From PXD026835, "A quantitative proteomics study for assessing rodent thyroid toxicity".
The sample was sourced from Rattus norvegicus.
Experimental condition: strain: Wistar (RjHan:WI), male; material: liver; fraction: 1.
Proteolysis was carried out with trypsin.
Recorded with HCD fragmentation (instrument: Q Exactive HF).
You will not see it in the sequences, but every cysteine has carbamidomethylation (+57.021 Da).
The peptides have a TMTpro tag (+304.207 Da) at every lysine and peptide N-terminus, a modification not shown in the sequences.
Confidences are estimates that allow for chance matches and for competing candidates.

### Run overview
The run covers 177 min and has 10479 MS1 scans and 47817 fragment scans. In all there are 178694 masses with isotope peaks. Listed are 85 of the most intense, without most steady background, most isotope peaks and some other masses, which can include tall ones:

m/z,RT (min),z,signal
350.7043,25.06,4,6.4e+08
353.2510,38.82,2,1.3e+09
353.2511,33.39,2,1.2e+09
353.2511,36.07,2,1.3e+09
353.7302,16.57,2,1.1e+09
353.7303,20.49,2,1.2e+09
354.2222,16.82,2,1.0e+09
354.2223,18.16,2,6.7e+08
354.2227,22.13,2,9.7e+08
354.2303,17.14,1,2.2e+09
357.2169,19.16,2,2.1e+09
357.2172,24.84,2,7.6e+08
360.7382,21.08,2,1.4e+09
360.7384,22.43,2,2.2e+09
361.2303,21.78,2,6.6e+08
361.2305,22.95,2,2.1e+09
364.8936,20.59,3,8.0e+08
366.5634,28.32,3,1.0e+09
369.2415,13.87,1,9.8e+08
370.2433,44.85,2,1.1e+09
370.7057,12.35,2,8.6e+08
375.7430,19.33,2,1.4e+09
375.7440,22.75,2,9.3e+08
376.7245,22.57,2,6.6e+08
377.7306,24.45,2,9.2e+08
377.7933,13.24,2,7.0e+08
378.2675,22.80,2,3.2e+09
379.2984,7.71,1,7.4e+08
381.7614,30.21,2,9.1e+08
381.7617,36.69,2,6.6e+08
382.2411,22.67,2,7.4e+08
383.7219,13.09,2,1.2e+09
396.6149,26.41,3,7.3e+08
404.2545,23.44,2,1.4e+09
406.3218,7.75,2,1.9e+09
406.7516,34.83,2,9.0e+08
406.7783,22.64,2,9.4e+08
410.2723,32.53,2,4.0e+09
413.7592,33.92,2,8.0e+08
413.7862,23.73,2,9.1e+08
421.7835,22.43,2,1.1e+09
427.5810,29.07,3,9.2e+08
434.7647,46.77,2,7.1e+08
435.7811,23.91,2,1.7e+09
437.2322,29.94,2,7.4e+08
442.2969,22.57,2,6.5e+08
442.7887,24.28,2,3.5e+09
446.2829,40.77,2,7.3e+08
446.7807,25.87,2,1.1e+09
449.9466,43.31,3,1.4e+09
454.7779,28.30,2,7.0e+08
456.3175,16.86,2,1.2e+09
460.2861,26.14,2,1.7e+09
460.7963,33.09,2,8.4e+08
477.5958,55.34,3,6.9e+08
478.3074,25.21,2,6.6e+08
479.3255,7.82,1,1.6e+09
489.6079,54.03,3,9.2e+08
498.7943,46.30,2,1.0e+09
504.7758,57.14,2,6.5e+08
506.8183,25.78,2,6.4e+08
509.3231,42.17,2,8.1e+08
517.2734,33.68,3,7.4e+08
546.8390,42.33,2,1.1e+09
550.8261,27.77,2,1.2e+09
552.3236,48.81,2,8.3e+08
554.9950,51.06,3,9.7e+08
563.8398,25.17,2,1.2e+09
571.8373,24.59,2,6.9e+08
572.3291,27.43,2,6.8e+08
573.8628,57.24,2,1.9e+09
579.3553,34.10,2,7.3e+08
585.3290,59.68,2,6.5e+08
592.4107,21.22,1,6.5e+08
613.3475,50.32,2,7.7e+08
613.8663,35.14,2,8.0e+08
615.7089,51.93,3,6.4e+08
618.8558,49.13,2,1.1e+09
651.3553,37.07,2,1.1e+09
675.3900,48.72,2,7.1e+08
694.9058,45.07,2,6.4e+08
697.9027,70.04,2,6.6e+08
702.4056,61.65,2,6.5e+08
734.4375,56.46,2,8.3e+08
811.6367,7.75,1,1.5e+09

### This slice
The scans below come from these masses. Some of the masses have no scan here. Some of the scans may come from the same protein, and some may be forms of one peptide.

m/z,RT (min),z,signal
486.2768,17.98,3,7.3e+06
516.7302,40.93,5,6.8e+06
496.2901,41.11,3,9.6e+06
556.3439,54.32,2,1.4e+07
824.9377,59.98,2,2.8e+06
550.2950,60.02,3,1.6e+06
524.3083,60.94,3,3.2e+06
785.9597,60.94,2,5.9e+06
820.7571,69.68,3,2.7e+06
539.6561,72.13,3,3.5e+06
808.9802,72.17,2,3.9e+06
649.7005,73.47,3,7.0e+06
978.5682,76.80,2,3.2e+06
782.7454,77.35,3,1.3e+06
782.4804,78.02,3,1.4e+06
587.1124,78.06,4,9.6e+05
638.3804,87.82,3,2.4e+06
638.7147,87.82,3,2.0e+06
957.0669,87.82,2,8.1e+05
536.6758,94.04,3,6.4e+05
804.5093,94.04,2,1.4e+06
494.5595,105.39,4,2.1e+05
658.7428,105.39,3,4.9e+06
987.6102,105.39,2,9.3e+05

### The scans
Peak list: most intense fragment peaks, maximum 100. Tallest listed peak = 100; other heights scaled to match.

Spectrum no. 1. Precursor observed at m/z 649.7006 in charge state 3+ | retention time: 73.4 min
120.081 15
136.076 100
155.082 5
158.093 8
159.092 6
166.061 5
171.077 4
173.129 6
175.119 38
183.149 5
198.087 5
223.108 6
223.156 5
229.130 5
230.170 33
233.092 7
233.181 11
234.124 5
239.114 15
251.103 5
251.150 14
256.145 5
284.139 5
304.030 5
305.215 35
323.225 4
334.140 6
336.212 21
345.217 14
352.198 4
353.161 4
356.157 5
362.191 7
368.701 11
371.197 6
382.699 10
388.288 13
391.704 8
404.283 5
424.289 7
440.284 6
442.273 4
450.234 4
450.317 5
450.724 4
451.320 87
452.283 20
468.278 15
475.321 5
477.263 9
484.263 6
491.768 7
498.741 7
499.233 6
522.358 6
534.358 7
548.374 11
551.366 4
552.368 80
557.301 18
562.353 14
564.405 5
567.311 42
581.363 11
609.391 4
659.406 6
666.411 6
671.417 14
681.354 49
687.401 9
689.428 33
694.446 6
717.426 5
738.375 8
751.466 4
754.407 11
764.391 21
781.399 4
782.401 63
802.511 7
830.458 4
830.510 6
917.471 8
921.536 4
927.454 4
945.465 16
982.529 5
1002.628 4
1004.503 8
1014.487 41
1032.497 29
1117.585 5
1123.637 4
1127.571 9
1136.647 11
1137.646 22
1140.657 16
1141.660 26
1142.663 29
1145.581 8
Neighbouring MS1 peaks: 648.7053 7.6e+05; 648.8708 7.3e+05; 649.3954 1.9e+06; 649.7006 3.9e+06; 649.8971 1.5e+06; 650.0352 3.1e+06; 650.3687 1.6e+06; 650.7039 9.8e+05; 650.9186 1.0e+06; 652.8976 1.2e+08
Ranked matches:
* FDNTYSLLHTK | 99%
Protein: SEC14-like lipid binding 4 (Sec14l4, D3ZUU8)
Matched peaks:
- Imm-F, 120.081
- Imm-Y, 136.076
- YS-28 internal, 223.108
- LH-28 internal, 223.156
- YS-18 internal, 233.092
- HT internal, 239.114
- YS internal, 251.103
- LH internal, 251.150
- whole tag, 305.215
- y(3)-18(2+), 336.212
- y(3)(2+), 345.217
- LHT internal, 352.198
- a(1), 424.289
- y(1), 451.320
- b(1), 452.283
- y(2)-18, 534.358
- y(2), 552.368
- b(2), 567.311
- y(3)-18, 671.417
- b(3), 681.354
- y(3), 689.428
- a(4), 754.407
- b(4)-18, 764.391
- b(4), 782.401
- y(4), 802.511
- a(5), 917.471
- b(5)-18, 927.454
- b(5), 945.465
- y(6), 1002.628
- a(6), 1004.503
- b(6)-18, 1014.487
- b(6), 1032.497
- a(7), 1117.585
- b(7)-18, 1127.571
- b(7), 1145.581

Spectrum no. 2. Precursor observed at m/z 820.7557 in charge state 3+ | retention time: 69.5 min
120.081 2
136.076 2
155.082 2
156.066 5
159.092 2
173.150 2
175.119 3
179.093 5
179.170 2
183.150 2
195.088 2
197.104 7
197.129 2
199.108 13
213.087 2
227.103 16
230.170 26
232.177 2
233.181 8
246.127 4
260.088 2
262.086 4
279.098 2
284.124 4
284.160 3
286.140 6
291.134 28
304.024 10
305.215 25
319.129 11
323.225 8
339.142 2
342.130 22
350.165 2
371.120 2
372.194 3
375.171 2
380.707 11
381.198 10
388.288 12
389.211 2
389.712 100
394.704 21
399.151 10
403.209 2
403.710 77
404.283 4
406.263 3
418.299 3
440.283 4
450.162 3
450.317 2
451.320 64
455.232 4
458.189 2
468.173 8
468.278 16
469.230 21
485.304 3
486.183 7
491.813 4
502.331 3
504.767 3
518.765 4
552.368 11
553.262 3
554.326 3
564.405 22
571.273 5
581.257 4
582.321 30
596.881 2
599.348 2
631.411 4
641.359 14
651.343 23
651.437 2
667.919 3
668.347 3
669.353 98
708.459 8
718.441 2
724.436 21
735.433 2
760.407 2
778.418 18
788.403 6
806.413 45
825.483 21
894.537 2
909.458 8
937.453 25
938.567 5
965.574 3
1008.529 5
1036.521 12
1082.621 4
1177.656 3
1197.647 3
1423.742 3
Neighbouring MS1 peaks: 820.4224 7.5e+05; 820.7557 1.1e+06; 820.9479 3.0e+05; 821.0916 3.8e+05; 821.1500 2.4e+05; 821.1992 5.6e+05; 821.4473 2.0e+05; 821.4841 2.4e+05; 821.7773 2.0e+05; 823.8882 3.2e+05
Ranked matches:
* YNSHMVPEDGSLTCLK at M+1 | 99%
Protein: SEC14-like lipid binding 4 (Sec14l4, D3ZUU8)
Matched peaks:
- Imm-Y, 136.076
- VP internal, 197.129
- PE-28 internal, 199.108
- PE internal, 227.103
- DGS internal, 260.088
- TC internal, 262.086
- whole tag, 305.215
- NSH internal, 339.142
- PED internal, 342.130
- LTC internal, 375.171
- b(4)-18(2+), 394.704
- PEDG internal, 399.151
- b(4)(2+), 403.710
- a(1), 440.283
- y(1), 451.320
- b(1), 468.278
- b(5)(2+), 469.230
- PEDGS internal, 486.183
- b(6)(2+), 518.765
- a(2), 554.326
- y(2), 564.405
- b(2), 582.321
- a(3), 641.359
- b(3)-18, 651.343
- b(3), 669.353
- y(3), 724.436
- a(4), 778.418
- b(4)-18, 788.403
- b(4), 806.413
- y(4), 825.483
- a(5), 909.458
- b(5), 937.453
- y(5), 938.567
- a(6), 1008.529
- b(6), 1036.521
- y(7), 1082.621
- y(8), 1197.647
- y(10), 1423.742

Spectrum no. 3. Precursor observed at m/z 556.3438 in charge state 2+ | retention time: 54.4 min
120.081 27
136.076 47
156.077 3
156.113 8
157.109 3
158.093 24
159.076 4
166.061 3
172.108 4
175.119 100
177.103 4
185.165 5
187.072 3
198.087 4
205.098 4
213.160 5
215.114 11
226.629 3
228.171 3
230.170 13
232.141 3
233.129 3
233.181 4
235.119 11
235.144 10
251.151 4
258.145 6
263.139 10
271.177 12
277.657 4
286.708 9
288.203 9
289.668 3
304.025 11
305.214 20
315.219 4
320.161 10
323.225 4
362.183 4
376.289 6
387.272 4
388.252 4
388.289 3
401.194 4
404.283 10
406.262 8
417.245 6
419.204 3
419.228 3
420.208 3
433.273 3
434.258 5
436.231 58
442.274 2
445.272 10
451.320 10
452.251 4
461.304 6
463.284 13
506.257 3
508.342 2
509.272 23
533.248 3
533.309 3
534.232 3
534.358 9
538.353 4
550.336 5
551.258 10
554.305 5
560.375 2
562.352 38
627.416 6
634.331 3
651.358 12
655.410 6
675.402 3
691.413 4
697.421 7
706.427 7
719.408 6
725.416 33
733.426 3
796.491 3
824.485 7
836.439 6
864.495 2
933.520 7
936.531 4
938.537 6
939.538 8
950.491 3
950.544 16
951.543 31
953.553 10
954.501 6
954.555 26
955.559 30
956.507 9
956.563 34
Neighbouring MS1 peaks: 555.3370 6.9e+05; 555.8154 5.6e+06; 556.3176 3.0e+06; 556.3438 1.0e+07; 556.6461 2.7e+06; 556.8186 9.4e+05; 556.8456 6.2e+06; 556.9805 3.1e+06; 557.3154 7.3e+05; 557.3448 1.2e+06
Ranked matches:
* TGVYVLR | 99%
Protein: SEC14-like lipid binding 4 (Sec14l4, D3ZUU8)
Matched peaks:
- Imm-Y, 136.076
- y(1)-18, 157.109
- y(1)-17, 158.093
- y(1), 175.119
- y(2)-17, 271.177
- y(2), 288.203
- whole tag, 305.214
- GVY internal, 320.161
- y(3), 387.272
- b(1), 406.262
- GVYV internal, 419.228
- b(2)-18, 445.272
- b(2), 463.284
- y(4)-17, 533.309
- a(3), 534.358
- y(4), 550.336
- b(3), 562.352
- a(4), 697.421
- y(6), 706.427
- b(4), 725.416
- a(5), 796.491
- b(5), 824.485
Apparently also in the isolation window: M(+15.99)GPLINAPHLER [z=3] - y(3) 417.245, b(2) 509.272, y(4) 554.305, y(5) 651.358, b(4) 719.408, y(7) 836.439

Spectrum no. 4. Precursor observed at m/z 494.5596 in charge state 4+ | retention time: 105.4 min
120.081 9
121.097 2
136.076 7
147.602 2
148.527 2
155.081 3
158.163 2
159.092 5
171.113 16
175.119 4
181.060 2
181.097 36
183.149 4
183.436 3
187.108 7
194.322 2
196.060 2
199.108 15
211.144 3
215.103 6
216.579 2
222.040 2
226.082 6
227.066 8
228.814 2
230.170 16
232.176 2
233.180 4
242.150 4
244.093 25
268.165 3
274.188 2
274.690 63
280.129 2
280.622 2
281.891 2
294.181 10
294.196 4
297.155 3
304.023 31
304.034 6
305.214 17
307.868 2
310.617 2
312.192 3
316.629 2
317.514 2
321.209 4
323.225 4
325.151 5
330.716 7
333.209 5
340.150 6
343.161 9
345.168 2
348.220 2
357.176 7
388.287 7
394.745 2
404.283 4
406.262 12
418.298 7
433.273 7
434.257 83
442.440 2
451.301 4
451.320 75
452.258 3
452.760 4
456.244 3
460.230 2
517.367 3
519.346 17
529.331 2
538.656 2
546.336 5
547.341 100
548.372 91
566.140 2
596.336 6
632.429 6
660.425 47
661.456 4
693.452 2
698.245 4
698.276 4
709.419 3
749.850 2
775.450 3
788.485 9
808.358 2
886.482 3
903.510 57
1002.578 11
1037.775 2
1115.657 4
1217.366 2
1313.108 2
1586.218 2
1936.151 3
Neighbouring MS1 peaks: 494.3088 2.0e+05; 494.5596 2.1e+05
Ranked matches:
* EILQDVLPTLPK at M+1 | 99%
Protein: SEC14-like lipid binding 4 (Sec14l4, D3ZUU8)
Matched peaks:
- PT-28 internal, 171.113
- PT-18 internal, 181.097
- LP-28 internal, 183.149
- DV-28 internal, 187.108
- PT internal, 199.108
- LP internal, 211.144
- DV internal, 215.103
- LQ internal, 242.150
- QD internal, 244.093
- y(2)(2+), 274.690
- LPT-18 internal, 294.181
- whole tag, 305.214
- LPT internal, 312.192
- QDV internal, 343.161
- LQD internal, 357.176
- a(1), 406.262
- b(1), 434.257
- y(1), 451.320
- LQDV internal, 456.244
- a(2), 519.346
- b(2)-18, 529.331
- b(2), 547.341
- y(2), 548.372
- a(3), 632.429
- b(3), 660.425
- y(3), 661.456
- b(4), 788.485
- b(5)-17, 886.482
- b(5), 903.510
- b(6), 1002.578
- b(7), 1115.657

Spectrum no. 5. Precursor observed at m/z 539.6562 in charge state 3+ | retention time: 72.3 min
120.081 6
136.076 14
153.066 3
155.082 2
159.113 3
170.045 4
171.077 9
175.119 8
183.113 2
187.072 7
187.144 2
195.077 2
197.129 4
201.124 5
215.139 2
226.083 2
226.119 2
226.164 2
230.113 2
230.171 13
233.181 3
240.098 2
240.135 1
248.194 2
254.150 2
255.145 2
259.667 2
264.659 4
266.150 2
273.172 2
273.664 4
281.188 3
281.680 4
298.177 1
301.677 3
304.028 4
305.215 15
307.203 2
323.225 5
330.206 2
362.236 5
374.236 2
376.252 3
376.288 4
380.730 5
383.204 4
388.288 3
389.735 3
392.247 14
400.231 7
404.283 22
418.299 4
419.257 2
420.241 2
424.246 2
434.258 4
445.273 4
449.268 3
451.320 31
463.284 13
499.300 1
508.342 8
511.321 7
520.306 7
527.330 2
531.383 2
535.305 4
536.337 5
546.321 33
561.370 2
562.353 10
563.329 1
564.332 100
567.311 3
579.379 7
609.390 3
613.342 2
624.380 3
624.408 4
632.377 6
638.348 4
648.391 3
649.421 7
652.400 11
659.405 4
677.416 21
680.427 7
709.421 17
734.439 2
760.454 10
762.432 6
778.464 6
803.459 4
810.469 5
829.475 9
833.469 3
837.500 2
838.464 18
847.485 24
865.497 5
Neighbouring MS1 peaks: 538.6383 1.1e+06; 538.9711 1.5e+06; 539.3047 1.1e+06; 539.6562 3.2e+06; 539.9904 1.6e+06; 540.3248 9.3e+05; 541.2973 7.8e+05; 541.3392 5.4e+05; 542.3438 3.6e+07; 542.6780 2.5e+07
Ranked matches:
* SFIGEVTQK | 99%
Protein: SEC14-like lipid binding 4 (Sec14l4, D3ZUU8)
Matched peaks:
- Imm-F, 120.081
- y(1)(2+), 226.164
- y(2)-17(2+), 281.680
- whole tag, 305.215
- b(1), 392.247
- y(1), 451.320
- a(2), 511.321
- y(2)-18, 561.370
- y(2)-17, 562.353
- y(2), 579.379
- a(3), 624.408
- b(3), 652.400
- y(3), 680.427
- b(4), 709.421
- a(5), 810.469
- b(5), 838.464
Apparently also in the isolation window: VPMLEQNVPGAR [z=3] - y(1) 175.119, y(4) 400.231, y(5) 499.300, y(6) 613.342, b(3) 632.377

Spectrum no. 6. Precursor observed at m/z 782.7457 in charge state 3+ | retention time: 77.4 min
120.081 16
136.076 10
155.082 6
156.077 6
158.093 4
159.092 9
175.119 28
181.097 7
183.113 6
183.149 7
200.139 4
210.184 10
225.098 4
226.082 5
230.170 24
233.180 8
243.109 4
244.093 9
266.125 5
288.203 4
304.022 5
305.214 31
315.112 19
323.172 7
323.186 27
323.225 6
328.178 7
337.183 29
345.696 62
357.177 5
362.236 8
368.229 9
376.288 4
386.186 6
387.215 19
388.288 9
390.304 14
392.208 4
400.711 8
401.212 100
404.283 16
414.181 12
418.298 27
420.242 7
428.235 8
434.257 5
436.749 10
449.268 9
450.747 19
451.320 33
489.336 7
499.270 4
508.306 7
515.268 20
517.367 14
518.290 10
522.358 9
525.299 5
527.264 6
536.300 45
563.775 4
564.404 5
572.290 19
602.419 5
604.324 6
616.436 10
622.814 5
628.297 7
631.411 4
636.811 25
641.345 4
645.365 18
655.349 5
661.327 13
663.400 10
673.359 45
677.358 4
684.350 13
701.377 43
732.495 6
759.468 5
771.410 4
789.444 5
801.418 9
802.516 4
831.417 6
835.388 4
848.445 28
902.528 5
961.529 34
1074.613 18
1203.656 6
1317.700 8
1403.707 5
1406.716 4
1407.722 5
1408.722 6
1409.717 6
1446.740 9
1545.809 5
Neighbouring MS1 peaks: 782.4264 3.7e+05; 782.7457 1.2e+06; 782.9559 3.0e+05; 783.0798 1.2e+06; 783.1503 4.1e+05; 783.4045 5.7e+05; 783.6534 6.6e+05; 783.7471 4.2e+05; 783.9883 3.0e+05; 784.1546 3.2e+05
Ranked matches:
* GSSHQVENEILFPGCVLR | 99%
Protein: SEC14-like lipid binding 4 (Sec14l4, D3ZUU8)
Matched peaks:
- Imm-F, 120.081
- PG internal, 155.082
- y(1)-17, 158.093
- y(1), 175.119
- SH internal, 225.098
- EN-18 internal, 226.082
- EN internal, 244.093
- HQ internal, 266.125
- y(2), 288.203
- whole tag, 305.214
- PGC internal, 315.112
- b(4)-18(2+), 328.178
- b(4)(2+), 337.183
- QVE internal, 357.177
- b(1), 362.236
- b(5)-18(2+), 392.208
- b(5)(2+), 401.212
- PGCV internal, 414.181
- b(2), 449.268
- b(6)(2+), 450.747
- a(3), 508.306
- b(7)(2+), 515.268
- b(3)-18, 518.290
- PGCVL internal, 527.264
- b(3), 536.300
- b(8)-17(2+), 563.775
- b(8)(2+), 572.290
- y(5), 604.324
- b(9)-17(2+), 628.297
- b(9)(2+), 636.811
- a(4), 645.365
- b(4)-18, 655.349
- b(4), 673.359
- y(6)-17, 684.350
- y(6), 701.377
- b(5), 801.418
- y(7)-17, 831.417
- y(7), 848.445
- y(8), 961.529
- y(9), 1074.613
- y(10), 1203.656
- y(11), 1317.700
- y(12), 1446.740
- y(13), 1545.809

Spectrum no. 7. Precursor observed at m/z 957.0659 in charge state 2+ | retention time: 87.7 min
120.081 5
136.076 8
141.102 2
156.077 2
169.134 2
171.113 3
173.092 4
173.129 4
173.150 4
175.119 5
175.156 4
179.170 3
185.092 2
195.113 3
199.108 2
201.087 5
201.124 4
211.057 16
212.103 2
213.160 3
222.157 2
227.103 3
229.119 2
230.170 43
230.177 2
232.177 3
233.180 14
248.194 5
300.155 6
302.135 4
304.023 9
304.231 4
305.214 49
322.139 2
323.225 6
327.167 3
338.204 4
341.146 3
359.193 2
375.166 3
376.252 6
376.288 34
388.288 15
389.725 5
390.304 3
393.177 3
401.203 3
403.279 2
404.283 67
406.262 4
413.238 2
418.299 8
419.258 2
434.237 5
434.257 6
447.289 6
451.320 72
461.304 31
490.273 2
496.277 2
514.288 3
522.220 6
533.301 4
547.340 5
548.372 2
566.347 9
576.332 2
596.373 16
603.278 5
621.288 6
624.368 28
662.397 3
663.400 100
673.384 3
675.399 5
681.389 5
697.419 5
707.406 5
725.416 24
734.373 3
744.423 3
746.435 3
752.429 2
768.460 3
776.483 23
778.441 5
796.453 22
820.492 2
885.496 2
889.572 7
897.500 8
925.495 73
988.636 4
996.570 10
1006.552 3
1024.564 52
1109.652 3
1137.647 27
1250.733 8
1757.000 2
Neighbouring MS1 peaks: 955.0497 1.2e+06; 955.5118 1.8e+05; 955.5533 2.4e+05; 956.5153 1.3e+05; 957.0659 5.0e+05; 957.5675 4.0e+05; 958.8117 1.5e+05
Ranked matches:
* VGYTAEVLLPDK | 99%
Protein: SEC14-like lipid binding 4 (Sec14l4, D3ZUU8)
Matched peaks:
- Imm-Y, 136.076
- TA internal, 173.092
- AE internal, 201.087
- EV-28 internal, 201.124
- VL internal, 213.160
- EV internal, 229.119
- AEV internal, 300.155
- TAE internal, 302.135
- whole tag, 305.214
- GYT internal, 322.139
- a(1), 376.288
- GYTA internal, 393.177
- TAEV internal, 401.203
- b(1), 404.283
- AEVL internal, 413.238
- y(1), 451.320
- b(2), 461.304
- y(2), 566.347
- a(3), 596.373
- b(3), 624.368
- y(3), 663.400
- a(4), 697.419
- b(4)-18, 707.406
- b(4), 725.416
- a(5), 768.460
- y(4), 776.483
- b(5)-18, 778.441
- b(5), 796.453
- y(5), 889.572
- a(6), 897.500
- b(6), 925.495
- y(6), 988.636
- a(7), 996.570
- b(7)-18, 1006.552
- b(7), 1024.564
- a(8), 1109.652
- b(8), 1137.647
- b(9), 1250.733

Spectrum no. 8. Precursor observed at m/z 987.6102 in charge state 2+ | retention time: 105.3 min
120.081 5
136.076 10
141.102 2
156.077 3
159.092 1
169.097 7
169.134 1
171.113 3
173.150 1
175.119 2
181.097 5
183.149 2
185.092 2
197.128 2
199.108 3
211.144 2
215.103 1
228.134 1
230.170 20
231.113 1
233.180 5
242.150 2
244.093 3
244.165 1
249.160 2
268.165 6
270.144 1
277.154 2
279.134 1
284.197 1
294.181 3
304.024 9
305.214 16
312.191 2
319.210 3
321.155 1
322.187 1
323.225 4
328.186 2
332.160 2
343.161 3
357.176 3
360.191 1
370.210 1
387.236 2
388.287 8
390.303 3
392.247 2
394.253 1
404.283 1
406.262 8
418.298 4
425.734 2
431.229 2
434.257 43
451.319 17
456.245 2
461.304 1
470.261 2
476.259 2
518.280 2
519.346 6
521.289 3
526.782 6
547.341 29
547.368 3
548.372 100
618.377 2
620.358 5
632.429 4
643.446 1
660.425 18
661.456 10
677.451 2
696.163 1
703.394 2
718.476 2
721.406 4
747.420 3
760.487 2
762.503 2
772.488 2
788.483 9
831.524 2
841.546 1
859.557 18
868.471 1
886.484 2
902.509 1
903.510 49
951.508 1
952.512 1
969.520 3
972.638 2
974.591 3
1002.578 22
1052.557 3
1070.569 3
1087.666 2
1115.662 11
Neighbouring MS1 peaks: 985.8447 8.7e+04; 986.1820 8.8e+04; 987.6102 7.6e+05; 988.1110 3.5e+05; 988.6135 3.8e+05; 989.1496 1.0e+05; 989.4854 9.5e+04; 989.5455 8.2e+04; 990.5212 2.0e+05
Ranked matches:
* EILQDVLPTLPK | 99%
Protein: SEC14-like lipid binding 4 (Sec14l4, D3ZUU8)
Matched peaks:
- PT-28 internal, 171.113
- PT-18 internal, 181.097
- LP-28 internal, 183.149
- PT internal, 199.108
- LP internal, 211.144
- DV internal, 215.103
- LQ internal, 242.150
- QD internal, 244.093
- LPT-18 internal, 294.181
- whole tag, 305.214
- LPT internal, 312.191
- DVL internal, 328.186
- QDV internal, 343.161
- LQD internal, 357.176
- a(1), 406.262
- b(1), 434.257
- y(1), 451.319
- LQDV internal, 456.245
- ILQD internal, 470.261
- a(2), 519.346
- b(2), 547.341
- y(2), 548.372
- a(3), 632.429
- y(3)-18, 643.446
- b(3), 660.425
- y(3), 661.456
- a(4), 760.487
- y(4), 762.503
- b(4), 788.483
- y(5)-18, 841.546
- y(5), 859.557
- b(5)-17, 886.484
- b(5), 903.510
- y(6), 972.638
- b(6), 1002.578
- a(7), 1087.666
- b(7), 1115.662

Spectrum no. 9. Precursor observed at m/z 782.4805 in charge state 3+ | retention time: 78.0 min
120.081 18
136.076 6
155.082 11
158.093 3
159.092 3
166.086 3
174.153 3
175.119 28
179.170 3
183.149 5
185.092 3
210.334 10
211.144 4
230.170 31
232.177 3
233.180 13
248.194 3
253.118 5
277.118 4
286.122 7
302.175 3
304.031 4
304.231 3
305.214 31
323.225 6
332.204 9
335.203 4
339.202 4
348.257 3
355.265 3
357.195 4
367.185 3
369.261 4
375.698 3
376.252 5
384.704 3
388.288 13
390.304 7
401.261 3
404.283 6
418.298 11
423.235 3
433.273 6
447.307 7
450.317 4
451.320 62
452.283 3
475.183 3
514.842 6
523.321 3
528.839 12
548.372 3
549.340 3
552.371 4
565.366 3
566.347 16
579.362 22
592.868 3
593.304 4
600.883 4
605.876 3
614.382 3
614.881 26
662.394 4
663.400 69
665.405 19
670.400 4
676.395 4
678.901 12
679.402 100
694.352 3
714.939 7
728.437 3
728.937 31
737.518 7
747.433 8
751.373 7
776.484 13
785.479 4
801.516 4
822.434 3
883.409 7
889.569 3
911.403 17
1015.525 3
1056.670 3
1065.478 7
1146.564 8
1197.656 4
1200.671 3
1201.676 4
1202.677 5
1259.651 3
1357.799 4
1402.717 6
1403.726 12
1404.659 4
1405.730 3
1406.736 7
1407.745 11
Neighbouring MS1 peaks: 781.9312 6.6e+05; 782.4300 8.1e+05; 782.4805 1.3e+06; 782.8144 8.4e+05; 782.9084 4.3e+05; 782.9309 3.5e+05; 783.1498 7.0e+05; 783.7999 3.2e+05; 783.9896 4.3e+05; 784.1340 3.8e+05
Compared with scan 7, the neutral mass is about 432.30 Da heavier. The peaks in common include that scan's y(1), y(2), y(3), y(4) and y(5). Moved by the same mass: scan 7's b(3) to 1056.670 (b(4) here), b(6) to 1357.799 (b(7) here).
Ranked matches:
* KVGYTAEVLLPDK | 99%
Protein: SEC14-like lipid binding 4 (Sec14l4, D3ZUU8)
Matched peaks:
- Imm-Y, 136.076
- LP-28 internal, 183.149
- LP internal, 211.144
- whole tag, 305.214
- y(3)(2+), 332.204
- b(1)(2+), 369.261
- b(3)(2+), 447.307
- y(1), 451.320
- b(4)(2+), 528.839
- y(2), 566.347
- b(5)(2+), 579.362
- b(6)-18(2+), 605.876
- b(6)(2+), 614.881
- y(3), 663.400
- b(7)-18(2+), 670.400
- b(7)(2+), 679.402
- b(8)(2+), 728.937
- b(1), 737.518
- y(4), 776.484
- b(9)(2+), 785.479
- y(5), 889.569
- b(4), 1056.670
- b(7), 1357.799

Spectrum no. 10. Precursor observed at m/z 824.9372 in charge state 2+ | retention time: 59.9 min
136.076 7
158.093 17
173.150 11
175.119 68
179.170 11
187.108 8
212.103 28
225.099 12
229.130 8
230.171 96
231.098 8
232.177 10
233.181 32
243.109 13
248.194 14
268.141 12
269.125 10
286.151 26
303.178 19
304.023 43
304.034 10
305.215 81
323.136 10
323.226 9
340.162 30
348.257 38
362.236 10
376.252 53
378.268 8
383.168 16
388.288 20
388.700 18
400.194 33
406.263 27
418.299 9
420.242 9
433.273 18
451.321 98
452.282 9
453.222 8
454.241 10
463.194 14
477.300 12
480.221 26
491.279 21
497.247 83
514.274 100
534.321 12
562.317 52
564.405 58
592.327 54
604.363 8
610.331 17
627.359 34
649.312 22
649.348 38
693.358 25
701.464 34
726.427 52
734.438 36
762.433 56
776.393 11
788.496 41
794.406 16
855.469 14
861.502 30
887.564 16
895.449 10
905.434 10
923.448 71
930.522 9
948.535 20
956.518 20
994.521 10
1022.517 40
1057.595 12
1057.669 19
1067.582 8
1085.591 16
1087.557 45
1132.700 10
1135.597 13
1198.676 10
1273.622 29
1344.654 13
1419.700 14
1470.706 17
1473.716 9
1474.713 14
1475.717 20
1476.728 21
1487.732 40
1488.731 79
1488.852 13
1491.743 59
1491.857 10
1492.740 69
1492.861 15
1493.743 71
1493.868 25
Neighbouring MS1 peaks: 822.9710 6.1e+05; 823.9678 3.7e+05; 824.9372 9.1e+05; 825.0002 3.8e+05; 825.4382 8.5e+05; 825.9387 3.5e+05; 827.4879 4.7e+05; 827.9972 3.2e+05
Ranked matches:
* AGEMTEVLPNQR | 99%
Protein: SEC14-like lipid binding 4 (Sec14l4, D3ZUU8)
Matched peaks:
- y(1)-17, 158.093
- y(1), 175.119
- y(2)-17, 286.151
- y(2), 303.178
- whole tag, 305.215
- PNQ internal, 340.162
- a(1), 348.257
- b(1), 376.252
- y(3)-17, 400.194
- b(2), 433.273
- y(4)-17, 497.247
- y(4), 514.274
- a(3), 534.321
- b(3), 562.317
- y(5)-17, 610.331
- y(5), 627.359
- b(4), 693.358
- y(6), 726.427
- b(5)-18, 776.393
- b(5), 794.406
- y(7), 855.469
- a(6), 895.449
- b(6)-18, 905.434
- b(6), 923.448
- y(8), 956.518
- a(7), 994.521
- b(7), 1022.517
- y(9), 1087.557
- b(8), 1135.597
- y(11), 1273.622

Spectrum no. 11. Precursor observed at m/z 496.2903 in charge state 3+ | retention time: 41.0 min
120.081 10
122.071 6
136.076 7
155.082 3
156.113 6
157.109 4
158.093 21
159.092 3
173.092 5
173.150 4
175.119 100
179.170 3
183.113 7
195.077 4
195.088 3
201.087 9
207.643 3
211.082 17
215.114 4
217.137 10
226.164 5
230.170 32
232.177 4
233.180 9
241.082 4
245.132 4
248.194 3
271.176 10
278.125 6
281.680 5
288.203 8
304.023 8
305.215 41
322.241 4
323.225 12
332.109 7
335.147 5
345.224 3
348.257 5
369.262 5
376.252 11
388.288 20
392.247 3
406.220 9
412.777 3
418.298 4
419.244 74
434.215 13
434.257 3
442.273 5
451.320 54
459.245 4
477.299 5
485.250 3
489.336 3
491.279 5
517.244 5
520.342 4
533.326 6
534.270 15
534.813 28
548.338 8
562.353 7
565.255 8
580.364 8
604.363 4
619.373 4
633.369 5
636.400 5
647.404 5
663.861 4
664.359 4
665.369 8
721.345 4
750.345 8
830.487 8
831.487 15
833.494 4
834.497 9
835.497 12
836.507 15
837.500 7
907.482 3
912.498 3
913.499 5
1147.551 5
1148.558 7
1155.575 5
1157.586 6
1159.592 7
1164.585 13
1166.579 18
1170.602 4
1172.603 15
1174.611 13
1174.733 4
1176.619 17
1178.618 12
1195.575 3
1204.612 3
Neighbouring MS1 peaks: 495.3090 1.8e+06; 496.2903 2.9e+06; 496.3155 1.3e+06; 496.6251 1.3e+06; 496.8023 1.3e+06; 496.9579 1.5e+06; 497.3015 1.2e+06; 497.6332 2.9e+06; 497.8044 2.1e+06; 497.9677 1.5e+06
Ranked matches:
* KSEDMLR | 99%
Protein: SEC14-like lipid binding 4 (Sec14l4, D3ZUU8)
Matched peaks:
- y(1)-18, 157.109
- y(1)-17, 158.093
- y(1), 175.119
- y(2)-17, 271.176
- y(2), 288.203
- whole tag, 305.215
- SED internal, 332.109
- b(1)(2+), 369.262
- b(2)(2+), 412.777
- y(3), 419.244
- b(3)(2+), 477.299
- y(4)-17, 517.244
- y(4), 534.270
- b(4)(2+), 534.813
- y(6), 750.345

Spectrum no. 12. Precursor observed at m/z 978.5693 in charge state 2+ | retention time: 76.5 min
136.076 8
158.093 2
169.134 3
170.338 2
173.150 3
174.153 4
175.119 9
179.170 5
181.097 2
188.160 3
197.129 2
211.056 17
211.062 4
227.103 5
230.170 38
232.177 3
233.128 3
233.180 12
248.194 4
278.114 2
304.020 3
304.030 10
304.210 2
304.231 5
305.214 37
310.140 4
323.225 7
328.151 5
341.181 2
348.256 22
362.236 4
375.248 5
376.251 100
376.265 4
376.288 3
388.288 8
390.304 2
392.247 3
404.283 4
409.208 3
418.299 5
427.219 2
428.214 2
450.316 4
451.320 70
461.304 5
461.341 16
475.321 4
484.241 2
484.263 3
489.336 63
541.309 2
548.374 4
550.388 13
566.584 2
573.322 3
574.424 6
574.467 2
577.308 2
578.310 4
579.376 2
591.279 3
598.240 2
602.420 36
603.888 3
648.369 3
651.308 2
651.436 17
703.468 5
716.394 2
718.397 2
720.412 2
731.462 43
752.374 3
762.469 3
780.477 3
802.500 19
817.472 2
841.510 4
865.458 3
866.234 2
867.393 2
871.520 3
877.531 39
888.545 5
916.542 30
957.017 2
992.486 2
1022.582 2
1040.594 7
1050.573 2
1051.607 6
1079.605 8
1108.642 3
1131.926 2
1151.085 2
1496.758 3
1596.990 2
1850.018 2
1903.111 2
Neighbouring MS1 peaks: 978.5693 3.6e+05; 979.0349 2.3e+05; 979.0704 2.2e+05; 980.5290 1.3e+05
Ranked matches:
* AILEANYPETVK | 99%
Protein: SEC14-like lipid binding 4 (Sec14l4, D3ZUU8)
Matched peaks:
- Imm-Y, 136.076
- PE internal, 227.103
- NY internal, 278.114
- whole tag, 305.214
- PET-18 internal, 310.140
- PET internal, 328.151
- a(1), 348.256
- b(1), 376.251
- PETV internal, 427.219
- LEAN internal, 428.214
- y(1), 451.320
- a(2), 461.341
- b(2), 489.336
- y(2), 550.388
- a(3), 574.424
- b(3), 602.420
- y(3), 651.436
- a(4), 703.468
- b(4), 731.462
- y(4)-18, 762.469
- y(4), 780.477
- b(5), 802.500
- y(5), 877.531
- a(6), 888.545
- b(6), 916.542
- y(6)-18, 1022.582
- y(6), 1040.594
- a(7), 1051.607
- b(7), 1079.605

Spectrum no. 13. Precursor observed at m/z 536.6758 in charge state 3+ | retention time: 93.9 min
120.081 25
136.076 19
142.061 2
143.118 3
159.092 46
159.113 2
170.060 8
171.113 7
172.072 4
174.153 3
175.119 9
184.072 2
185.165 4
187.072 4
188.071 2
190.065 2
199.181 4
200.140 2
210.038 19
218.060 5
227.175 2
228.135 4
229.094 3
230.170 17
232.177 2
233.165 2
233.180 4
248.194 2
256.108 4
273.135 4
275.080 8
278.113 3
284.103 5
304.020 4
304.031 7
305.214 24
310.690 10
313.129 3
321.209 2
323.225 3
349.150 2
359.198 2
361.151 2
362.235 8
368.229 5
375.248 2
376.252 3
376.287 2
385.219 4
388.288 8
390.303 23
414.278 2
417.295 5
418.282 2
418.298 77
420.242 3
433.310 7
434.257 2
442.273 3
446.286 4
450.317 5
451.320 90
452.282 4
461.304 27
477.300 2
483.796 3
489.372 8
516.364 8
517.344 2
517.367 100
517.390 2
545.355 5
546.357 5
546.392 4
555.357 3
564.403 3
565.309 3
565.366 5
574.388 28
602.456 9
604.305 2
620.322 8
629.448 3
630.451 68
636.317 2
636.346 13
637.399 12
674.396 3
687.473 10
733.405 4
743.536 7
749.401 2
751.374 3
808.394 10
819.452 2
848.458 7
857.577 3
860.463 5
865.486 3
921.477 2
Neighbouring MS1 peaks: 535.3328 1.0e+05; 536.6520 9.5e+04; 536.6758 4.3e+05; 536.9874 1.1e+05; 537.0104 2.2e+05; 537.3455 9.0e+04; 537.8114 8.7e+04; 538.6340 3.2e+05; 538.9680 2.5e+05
Ranked matches:
* IVILGGNWK | 99%
Protein: SEC14-like lipid binding 4 (Sec14l4, D3ZUU8)
Matched peaks:
- LG-28 internal, 143.118
- Imm-W, 159.092
- LG internal, 171.113
- GN internal, 172.072
- IL-28 internal, 199.181
- IL internal, 227.175
- LGG internal, 228.135
- GGN internal, 229.094
- whole tag, 305.214
- y(2)-17(2+), 310.690
- a(1), 390.303
- b(1), 418.298
- y(1)-18, 433.310
- y(1), 451.320
- a(2), 489.372
- b(2), 517.367
- a(3), 602.456
- b(3), 630.451
- y(2), 637.399
- b(4), 743.536
- y(5)-17, 848.458
- b(6), 857.577
- y(5), 865.486

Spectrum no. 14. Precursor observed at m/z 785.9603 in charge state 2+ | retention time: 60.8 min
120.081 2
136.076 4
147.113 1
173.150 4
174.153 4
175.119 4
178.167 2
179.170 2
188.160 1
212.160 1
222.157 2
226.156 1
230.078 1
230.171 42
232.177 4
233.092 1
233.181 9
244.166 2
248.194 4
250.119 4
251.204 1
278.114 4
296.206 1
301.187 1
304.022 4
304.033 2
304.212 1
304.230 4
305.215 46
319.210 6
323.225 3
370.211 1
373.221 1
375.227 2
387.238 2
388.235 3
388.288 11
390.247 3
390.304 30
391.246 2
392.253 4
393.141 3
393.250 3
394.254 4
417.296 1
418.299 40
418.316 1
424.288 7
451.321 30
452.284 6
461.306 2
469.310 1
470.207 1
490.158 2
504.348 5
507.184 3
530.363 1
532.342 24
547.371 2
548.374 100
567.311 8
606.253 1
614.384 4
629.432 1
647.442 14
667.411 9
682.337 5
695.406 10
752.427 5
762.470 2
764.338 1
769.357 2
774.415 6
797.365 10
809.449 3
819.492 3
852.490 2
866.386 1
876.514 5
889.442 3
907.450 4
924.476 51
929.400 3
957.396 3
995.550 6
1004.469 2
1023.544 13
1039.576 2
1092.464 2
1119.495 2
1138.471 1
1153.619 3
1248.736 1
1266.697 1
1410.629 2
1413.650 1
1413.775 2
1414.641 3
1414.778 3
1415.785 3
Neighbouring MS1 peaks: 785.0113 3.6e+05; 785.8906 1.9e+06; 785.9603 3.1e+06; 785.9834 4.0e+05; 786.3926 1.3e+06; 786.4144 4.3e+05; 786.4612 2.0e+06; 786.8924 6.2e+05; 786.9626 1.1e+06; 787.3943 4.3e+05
Ranked matches:
* INYGGDVPK | 99%
Protein: SEC14-like lipid binding 4 (Sec14l4, D3ZUU8)
Matched peaks:
- Imm-Y, 136.076
- GGD internal, 230.078
- NY-28 internal, 250.119
- NY internal, 278.114
- whole tag, 305.215
- y(4)-17(2+), 373.221
- a(1), 390.304
- YGGD internal, 393.141
- b(1), 418.299
- y(1), 451.321
- a(2), 504.348
- y(2)-18, 530.363
- b(2), 532.342
- y(2), 548.374
- y(3)-18, 629.432
- y(3), 647.442
- a(3), 667.411
- b(3), 695.406
- b(4), 752.427
- y(4), 762.470
- b(5), 809.449
- y(5), 819.492
- y(6), 876.514
- b(6)-17, 907.450
- b(6), 924.476
- a(7), 995.550
- b(7), 1023.544
- y(7), 1039.576
- y(8), 1153.619
Apparently also in the isolation window: FDDDCYK [z=2] - b(2) 567.311, y(2) 614.384, b(3) 682.337, y(3) 774.415, b(4) 797.365, y(4) 889.442, b(5) 957.396, y(5) 1004.469, y(6) 1119.495

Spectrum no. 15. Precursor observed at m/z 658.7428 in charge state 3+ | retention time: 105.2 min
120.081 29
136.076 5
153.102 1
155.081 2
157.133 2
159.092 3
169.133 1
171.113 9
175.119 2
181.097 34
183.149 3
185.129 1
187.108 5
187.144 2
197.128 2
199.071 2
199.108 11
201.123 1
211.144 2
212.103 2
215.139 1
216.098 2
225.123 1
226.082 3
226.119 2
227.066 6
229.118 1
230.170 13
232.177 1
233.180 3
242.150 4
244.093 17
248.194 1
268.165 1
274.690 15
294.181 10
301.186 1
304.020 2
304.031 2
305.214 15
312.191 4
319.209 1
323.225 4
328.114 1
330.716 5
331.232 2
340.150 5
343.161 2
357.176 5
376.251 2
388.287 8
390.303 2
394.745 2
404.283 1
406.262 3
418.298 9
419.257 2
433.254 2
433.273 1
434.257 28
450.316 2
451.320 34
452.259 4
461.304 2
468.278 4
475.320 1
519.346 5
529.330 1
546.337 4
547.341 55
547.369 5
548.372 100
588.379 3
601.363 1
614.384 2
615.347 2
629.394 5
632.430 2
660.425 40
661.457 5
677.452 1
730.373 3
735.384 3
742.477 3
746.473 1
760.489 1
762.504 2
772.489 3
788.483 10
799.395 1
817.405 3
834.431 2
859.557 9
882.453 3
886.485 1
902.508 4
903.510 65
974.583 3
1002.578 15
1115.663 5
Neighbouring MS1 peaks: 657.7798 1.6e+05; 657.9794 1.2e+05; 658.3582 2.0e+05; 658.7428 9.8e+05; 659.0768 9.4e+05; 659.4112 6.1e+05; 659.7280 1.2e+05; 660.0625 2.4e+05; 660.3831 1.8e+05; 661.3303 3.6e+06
The same neutral mass as scan 8, at another charge and at about the same time. Recurring here: that scan's b(5), b(6), b(7), y(1), y(2), y(3), y(4) and y(5).
Ranked matches:
* EILQDVLPTLPK | 99%
Protein: SEC14-like lipid binding 4 (Sec14l4, D3ZUU8)
Matched peaks:
- PT-28 internal, 171.113
- PT-18 internal, 181.097
- LP-28 internal, 183.149
- TL-28 internal, 187.144
- TL-18 internal, 197.128
- PT internal, 199.108
- LP internal, 211.144
- TL internal, 215.139
- QD-28 internal, 216.098
- LQ internal, 242.150
- QD internal, 244.093
- y(2)(2+), 274.690
- LPT-18 internal, 294.181
- whole tag, 305.214
- LPT internal, 312.191
- y(3)(2+), 331.232
- QDV internal, 343.161
- LQD internal, 357.176
- a(1), 406.262
- b(1), 434.257
- y(1), 451.320
- a(2), 519.346
- b(2)-18, 529.330
- b(2), 547.341
- y(2), 548.372
- a(3), 632.430
- b(3), 660.425
- y(3), 661.457
- a(4), 760.489
- y(4), 762.504
- b(4), 788.483
- y(5), 859.557
- b(5)-17, 886.485
- b(5), 903.510
- a(6), 974.583
- b(6), 1002.578
- b(7), 1115.663

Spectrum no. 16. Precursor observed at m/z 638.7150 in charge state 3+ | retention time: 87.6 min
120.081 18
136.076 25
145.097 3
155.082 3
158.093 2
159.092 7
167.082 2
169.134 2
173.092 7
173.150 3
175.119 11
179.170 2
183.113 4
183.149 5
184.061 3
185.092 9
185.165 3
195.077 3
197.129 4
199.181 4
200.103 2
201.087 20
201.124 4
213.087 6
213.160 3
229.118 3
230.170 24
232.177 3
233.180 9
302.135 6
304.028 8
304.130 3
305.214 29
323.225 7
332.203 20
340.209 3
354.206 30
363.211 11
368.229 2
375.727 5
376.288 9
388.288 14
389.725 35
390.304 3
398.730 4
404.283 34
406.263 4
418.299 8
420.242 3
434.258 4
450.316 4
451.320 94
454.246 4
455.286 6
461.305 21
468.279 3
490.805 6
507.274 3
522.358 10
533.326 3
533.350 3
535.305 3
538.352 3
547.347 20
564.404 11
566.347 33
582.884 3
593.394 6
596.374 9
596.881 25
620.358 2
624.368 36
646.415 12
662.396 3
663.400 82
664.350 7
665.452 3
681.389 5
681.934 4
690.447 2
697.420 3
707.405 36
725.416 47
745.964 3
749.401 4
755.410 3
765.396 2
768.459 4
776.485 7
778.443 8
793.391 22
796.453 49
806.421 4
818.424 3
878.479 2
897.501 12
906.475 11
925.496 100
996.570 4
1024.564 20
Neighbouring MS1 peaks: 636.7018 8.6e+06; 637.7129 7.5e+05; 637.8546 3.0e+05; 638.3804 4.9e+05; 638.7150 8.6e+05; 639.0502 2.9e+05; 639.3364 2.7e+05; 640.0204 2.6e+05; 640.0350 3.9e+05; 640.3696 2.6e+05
Ranked matches:
* VGYTAEVLLPDK at M+1 | 99%
Protein: SEC14-like lipid binding 4 (Sec14l4, D3ZUU8)
Matched peaks:
- Imm-Y, 136.076
- TA-28 internal, 145.097
- TA-18 internal, 155.082
- TA internal, 173.092
- PD-28 internal, 185.092
- VL-28 internal, 185.165
- AE internal, 201.087
- EV-28 internal, 201.124
- PD internal, 213.087
- VL internal, 213.160
- EV internal, 229.118
- TAE internal, 302.135
- whole tag, 305.214
- y(3)(2+), 332.203
- a(1), 376.288
- b(1), 404.283
- y(1), 451.320
- EVLL internal, 455.286
- b(2), 461.305
- y(2), 566.347
- a(3), 596.374
- b(3), 624.368
- y(3), 663.400
- a(4), 697.420
- b(4)-18, 707.405
- b(4), 725.416
- a(5), 768.459
- y(4), 776.485
- b(5)-18, 778.443
- b(5), 796.453
- a(6), 897.501
- b(6), 925.496
- a(7), 996.570
- b(7), 1024.564

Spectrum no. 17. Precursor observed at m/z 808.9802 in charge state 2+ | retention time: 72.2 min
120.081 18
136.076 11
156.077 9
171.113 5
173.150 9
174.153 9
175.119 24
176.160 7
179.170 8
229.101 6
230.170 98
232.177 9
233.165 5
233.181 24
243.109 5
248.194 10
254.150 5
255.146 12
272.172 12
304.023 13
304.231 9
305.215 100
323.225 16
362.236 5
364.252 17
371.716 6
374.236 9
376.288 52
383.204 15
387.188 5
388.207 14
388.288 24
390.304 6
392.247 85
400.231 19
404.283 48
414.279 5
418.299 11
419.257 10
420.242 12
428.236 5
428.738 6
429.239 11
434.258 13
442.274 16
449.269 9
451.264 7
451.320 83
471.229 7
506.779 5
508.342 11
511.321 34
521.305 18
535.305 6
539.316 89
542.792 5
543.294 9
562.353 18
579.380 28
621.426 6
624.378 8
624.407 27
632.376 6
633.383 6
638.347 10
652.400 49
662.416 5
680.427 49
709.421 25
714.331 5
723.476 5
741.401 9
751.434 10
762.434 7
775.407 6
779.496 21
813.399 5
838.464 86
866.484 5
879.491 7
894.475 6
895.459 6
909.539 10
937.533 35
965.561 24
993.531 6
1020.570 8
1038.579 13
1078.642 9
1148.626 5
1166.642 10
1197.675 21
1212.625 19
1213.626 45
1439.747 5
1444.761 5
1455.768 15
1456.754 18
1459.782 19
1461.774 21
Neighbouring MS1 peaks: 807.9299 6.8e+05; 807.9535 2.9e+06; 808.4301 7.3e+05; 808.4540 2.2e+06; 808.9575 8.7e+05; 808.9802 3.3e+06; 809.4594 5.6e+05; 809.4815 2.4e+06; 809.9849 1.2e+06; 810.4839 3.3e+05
Same neutral mass as scan 5, at another charge and at about the same time. Recurring here: that scan's b(1), b(3), b(4), b(5), y(1), y(2) and y(3).
Ranked matches:
* SFIGEVTQK | 99%
Protein: SEC14-like lipid binding 4 (Sec14l4, D3ZUU8)
Matched peaks:
- Imm-F, 120.081
- IG internal, 171.113
- whole tag, 305.215
- a(1), 364.252
- GEVT internal, 387.188
- b(1), 392.247
- y(1), 451.320
- a(2), 511.321
- b(2)-18, 521.305
- b(2), 539.316
- y(2)-17, 562.353
- y(2), 579.380
- a(3), 624.407
- b(3), 652.400
- y(3)-18, 662.416
- y(3), 680.427
- b(4), 709.421
- y(4), 779.496
- b(5), 838.464
- a(6), 909.539
- b(6), 937.533
- y(6), 965.561
- b(7)-18, 1020.570
- b(7), 1038.579
- y(7), 1078.642
- b(8)-18, 1148.626
- b(8), 1166.642

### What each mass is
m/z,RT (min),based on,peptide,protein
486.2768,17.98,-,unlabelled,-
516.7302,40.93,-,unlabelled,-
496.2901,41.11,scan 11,KSEDMLR,Sec14l4
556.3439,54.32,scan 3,TGVYVLR,Sec14l4
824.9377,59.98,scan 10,AGEMTEVLPNQR,Sec14l4
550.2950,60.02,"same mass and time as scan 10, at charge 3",AGEMTEVLPNQR,Sec14l4
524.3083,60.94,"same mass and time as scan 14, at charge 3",INYGGDVPK,Sec14l4
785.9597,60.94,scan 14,INYGGDVPK,Sec14l4
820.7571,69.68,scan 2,YNSHMVPEDGSLTCLK at M+1,Sec14l4
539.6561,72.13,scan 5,SFIGEVTQK,Sec14l4
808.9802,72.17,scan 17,SFIGEVTQK,Sec14l4
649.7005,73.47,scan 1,FDNTYSLLHTK,Sec14l4
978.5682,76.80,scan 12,AILEANYPETVK,Sec14l4
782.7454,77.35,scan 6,GSSHQVENEILFPGCVLR,Sec14l4
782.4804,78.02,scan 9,KVGYTAEVLLPDK,Sec14l4
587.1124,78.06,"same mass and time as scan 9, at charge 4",KVGYTAEVLLPDK,Sec14l4
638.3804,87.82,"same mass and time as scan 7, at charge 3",VGYTAEVLLPDK,Sec14l4
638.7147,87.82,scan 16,VGYTAEVLLPDK at M+1,Sec14l4
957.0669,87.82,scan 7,VGYTAEVLLPDK,Sec14l4
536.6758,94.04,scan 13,IVILGGNWK,Sec14l4
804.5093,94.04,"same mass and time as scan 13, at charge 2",IVILGGNWK,Sec14l4
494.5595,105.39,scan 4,EILQDVLPTLPK at M+1,Sec14l4
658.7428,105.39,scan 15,EILQDVLPTLPK,Sec14l4
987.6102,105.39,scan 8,EILQDVLPTLPK,Sec14l4

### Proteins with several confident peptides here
- Scans 1, 2, 3, 4, 5, 6, 7, 8, 9, 10, 11, 12, 13, 14, 15, 16 and 17: 13 peptides of SEC14-like lipid binding 4 (Sec14l4, D3ZUU8). These scans cover residues 21-32, 51-57, 176-187, 207-215, 217-225, 258-266, 287-304 and 330-388 of its 412 residues.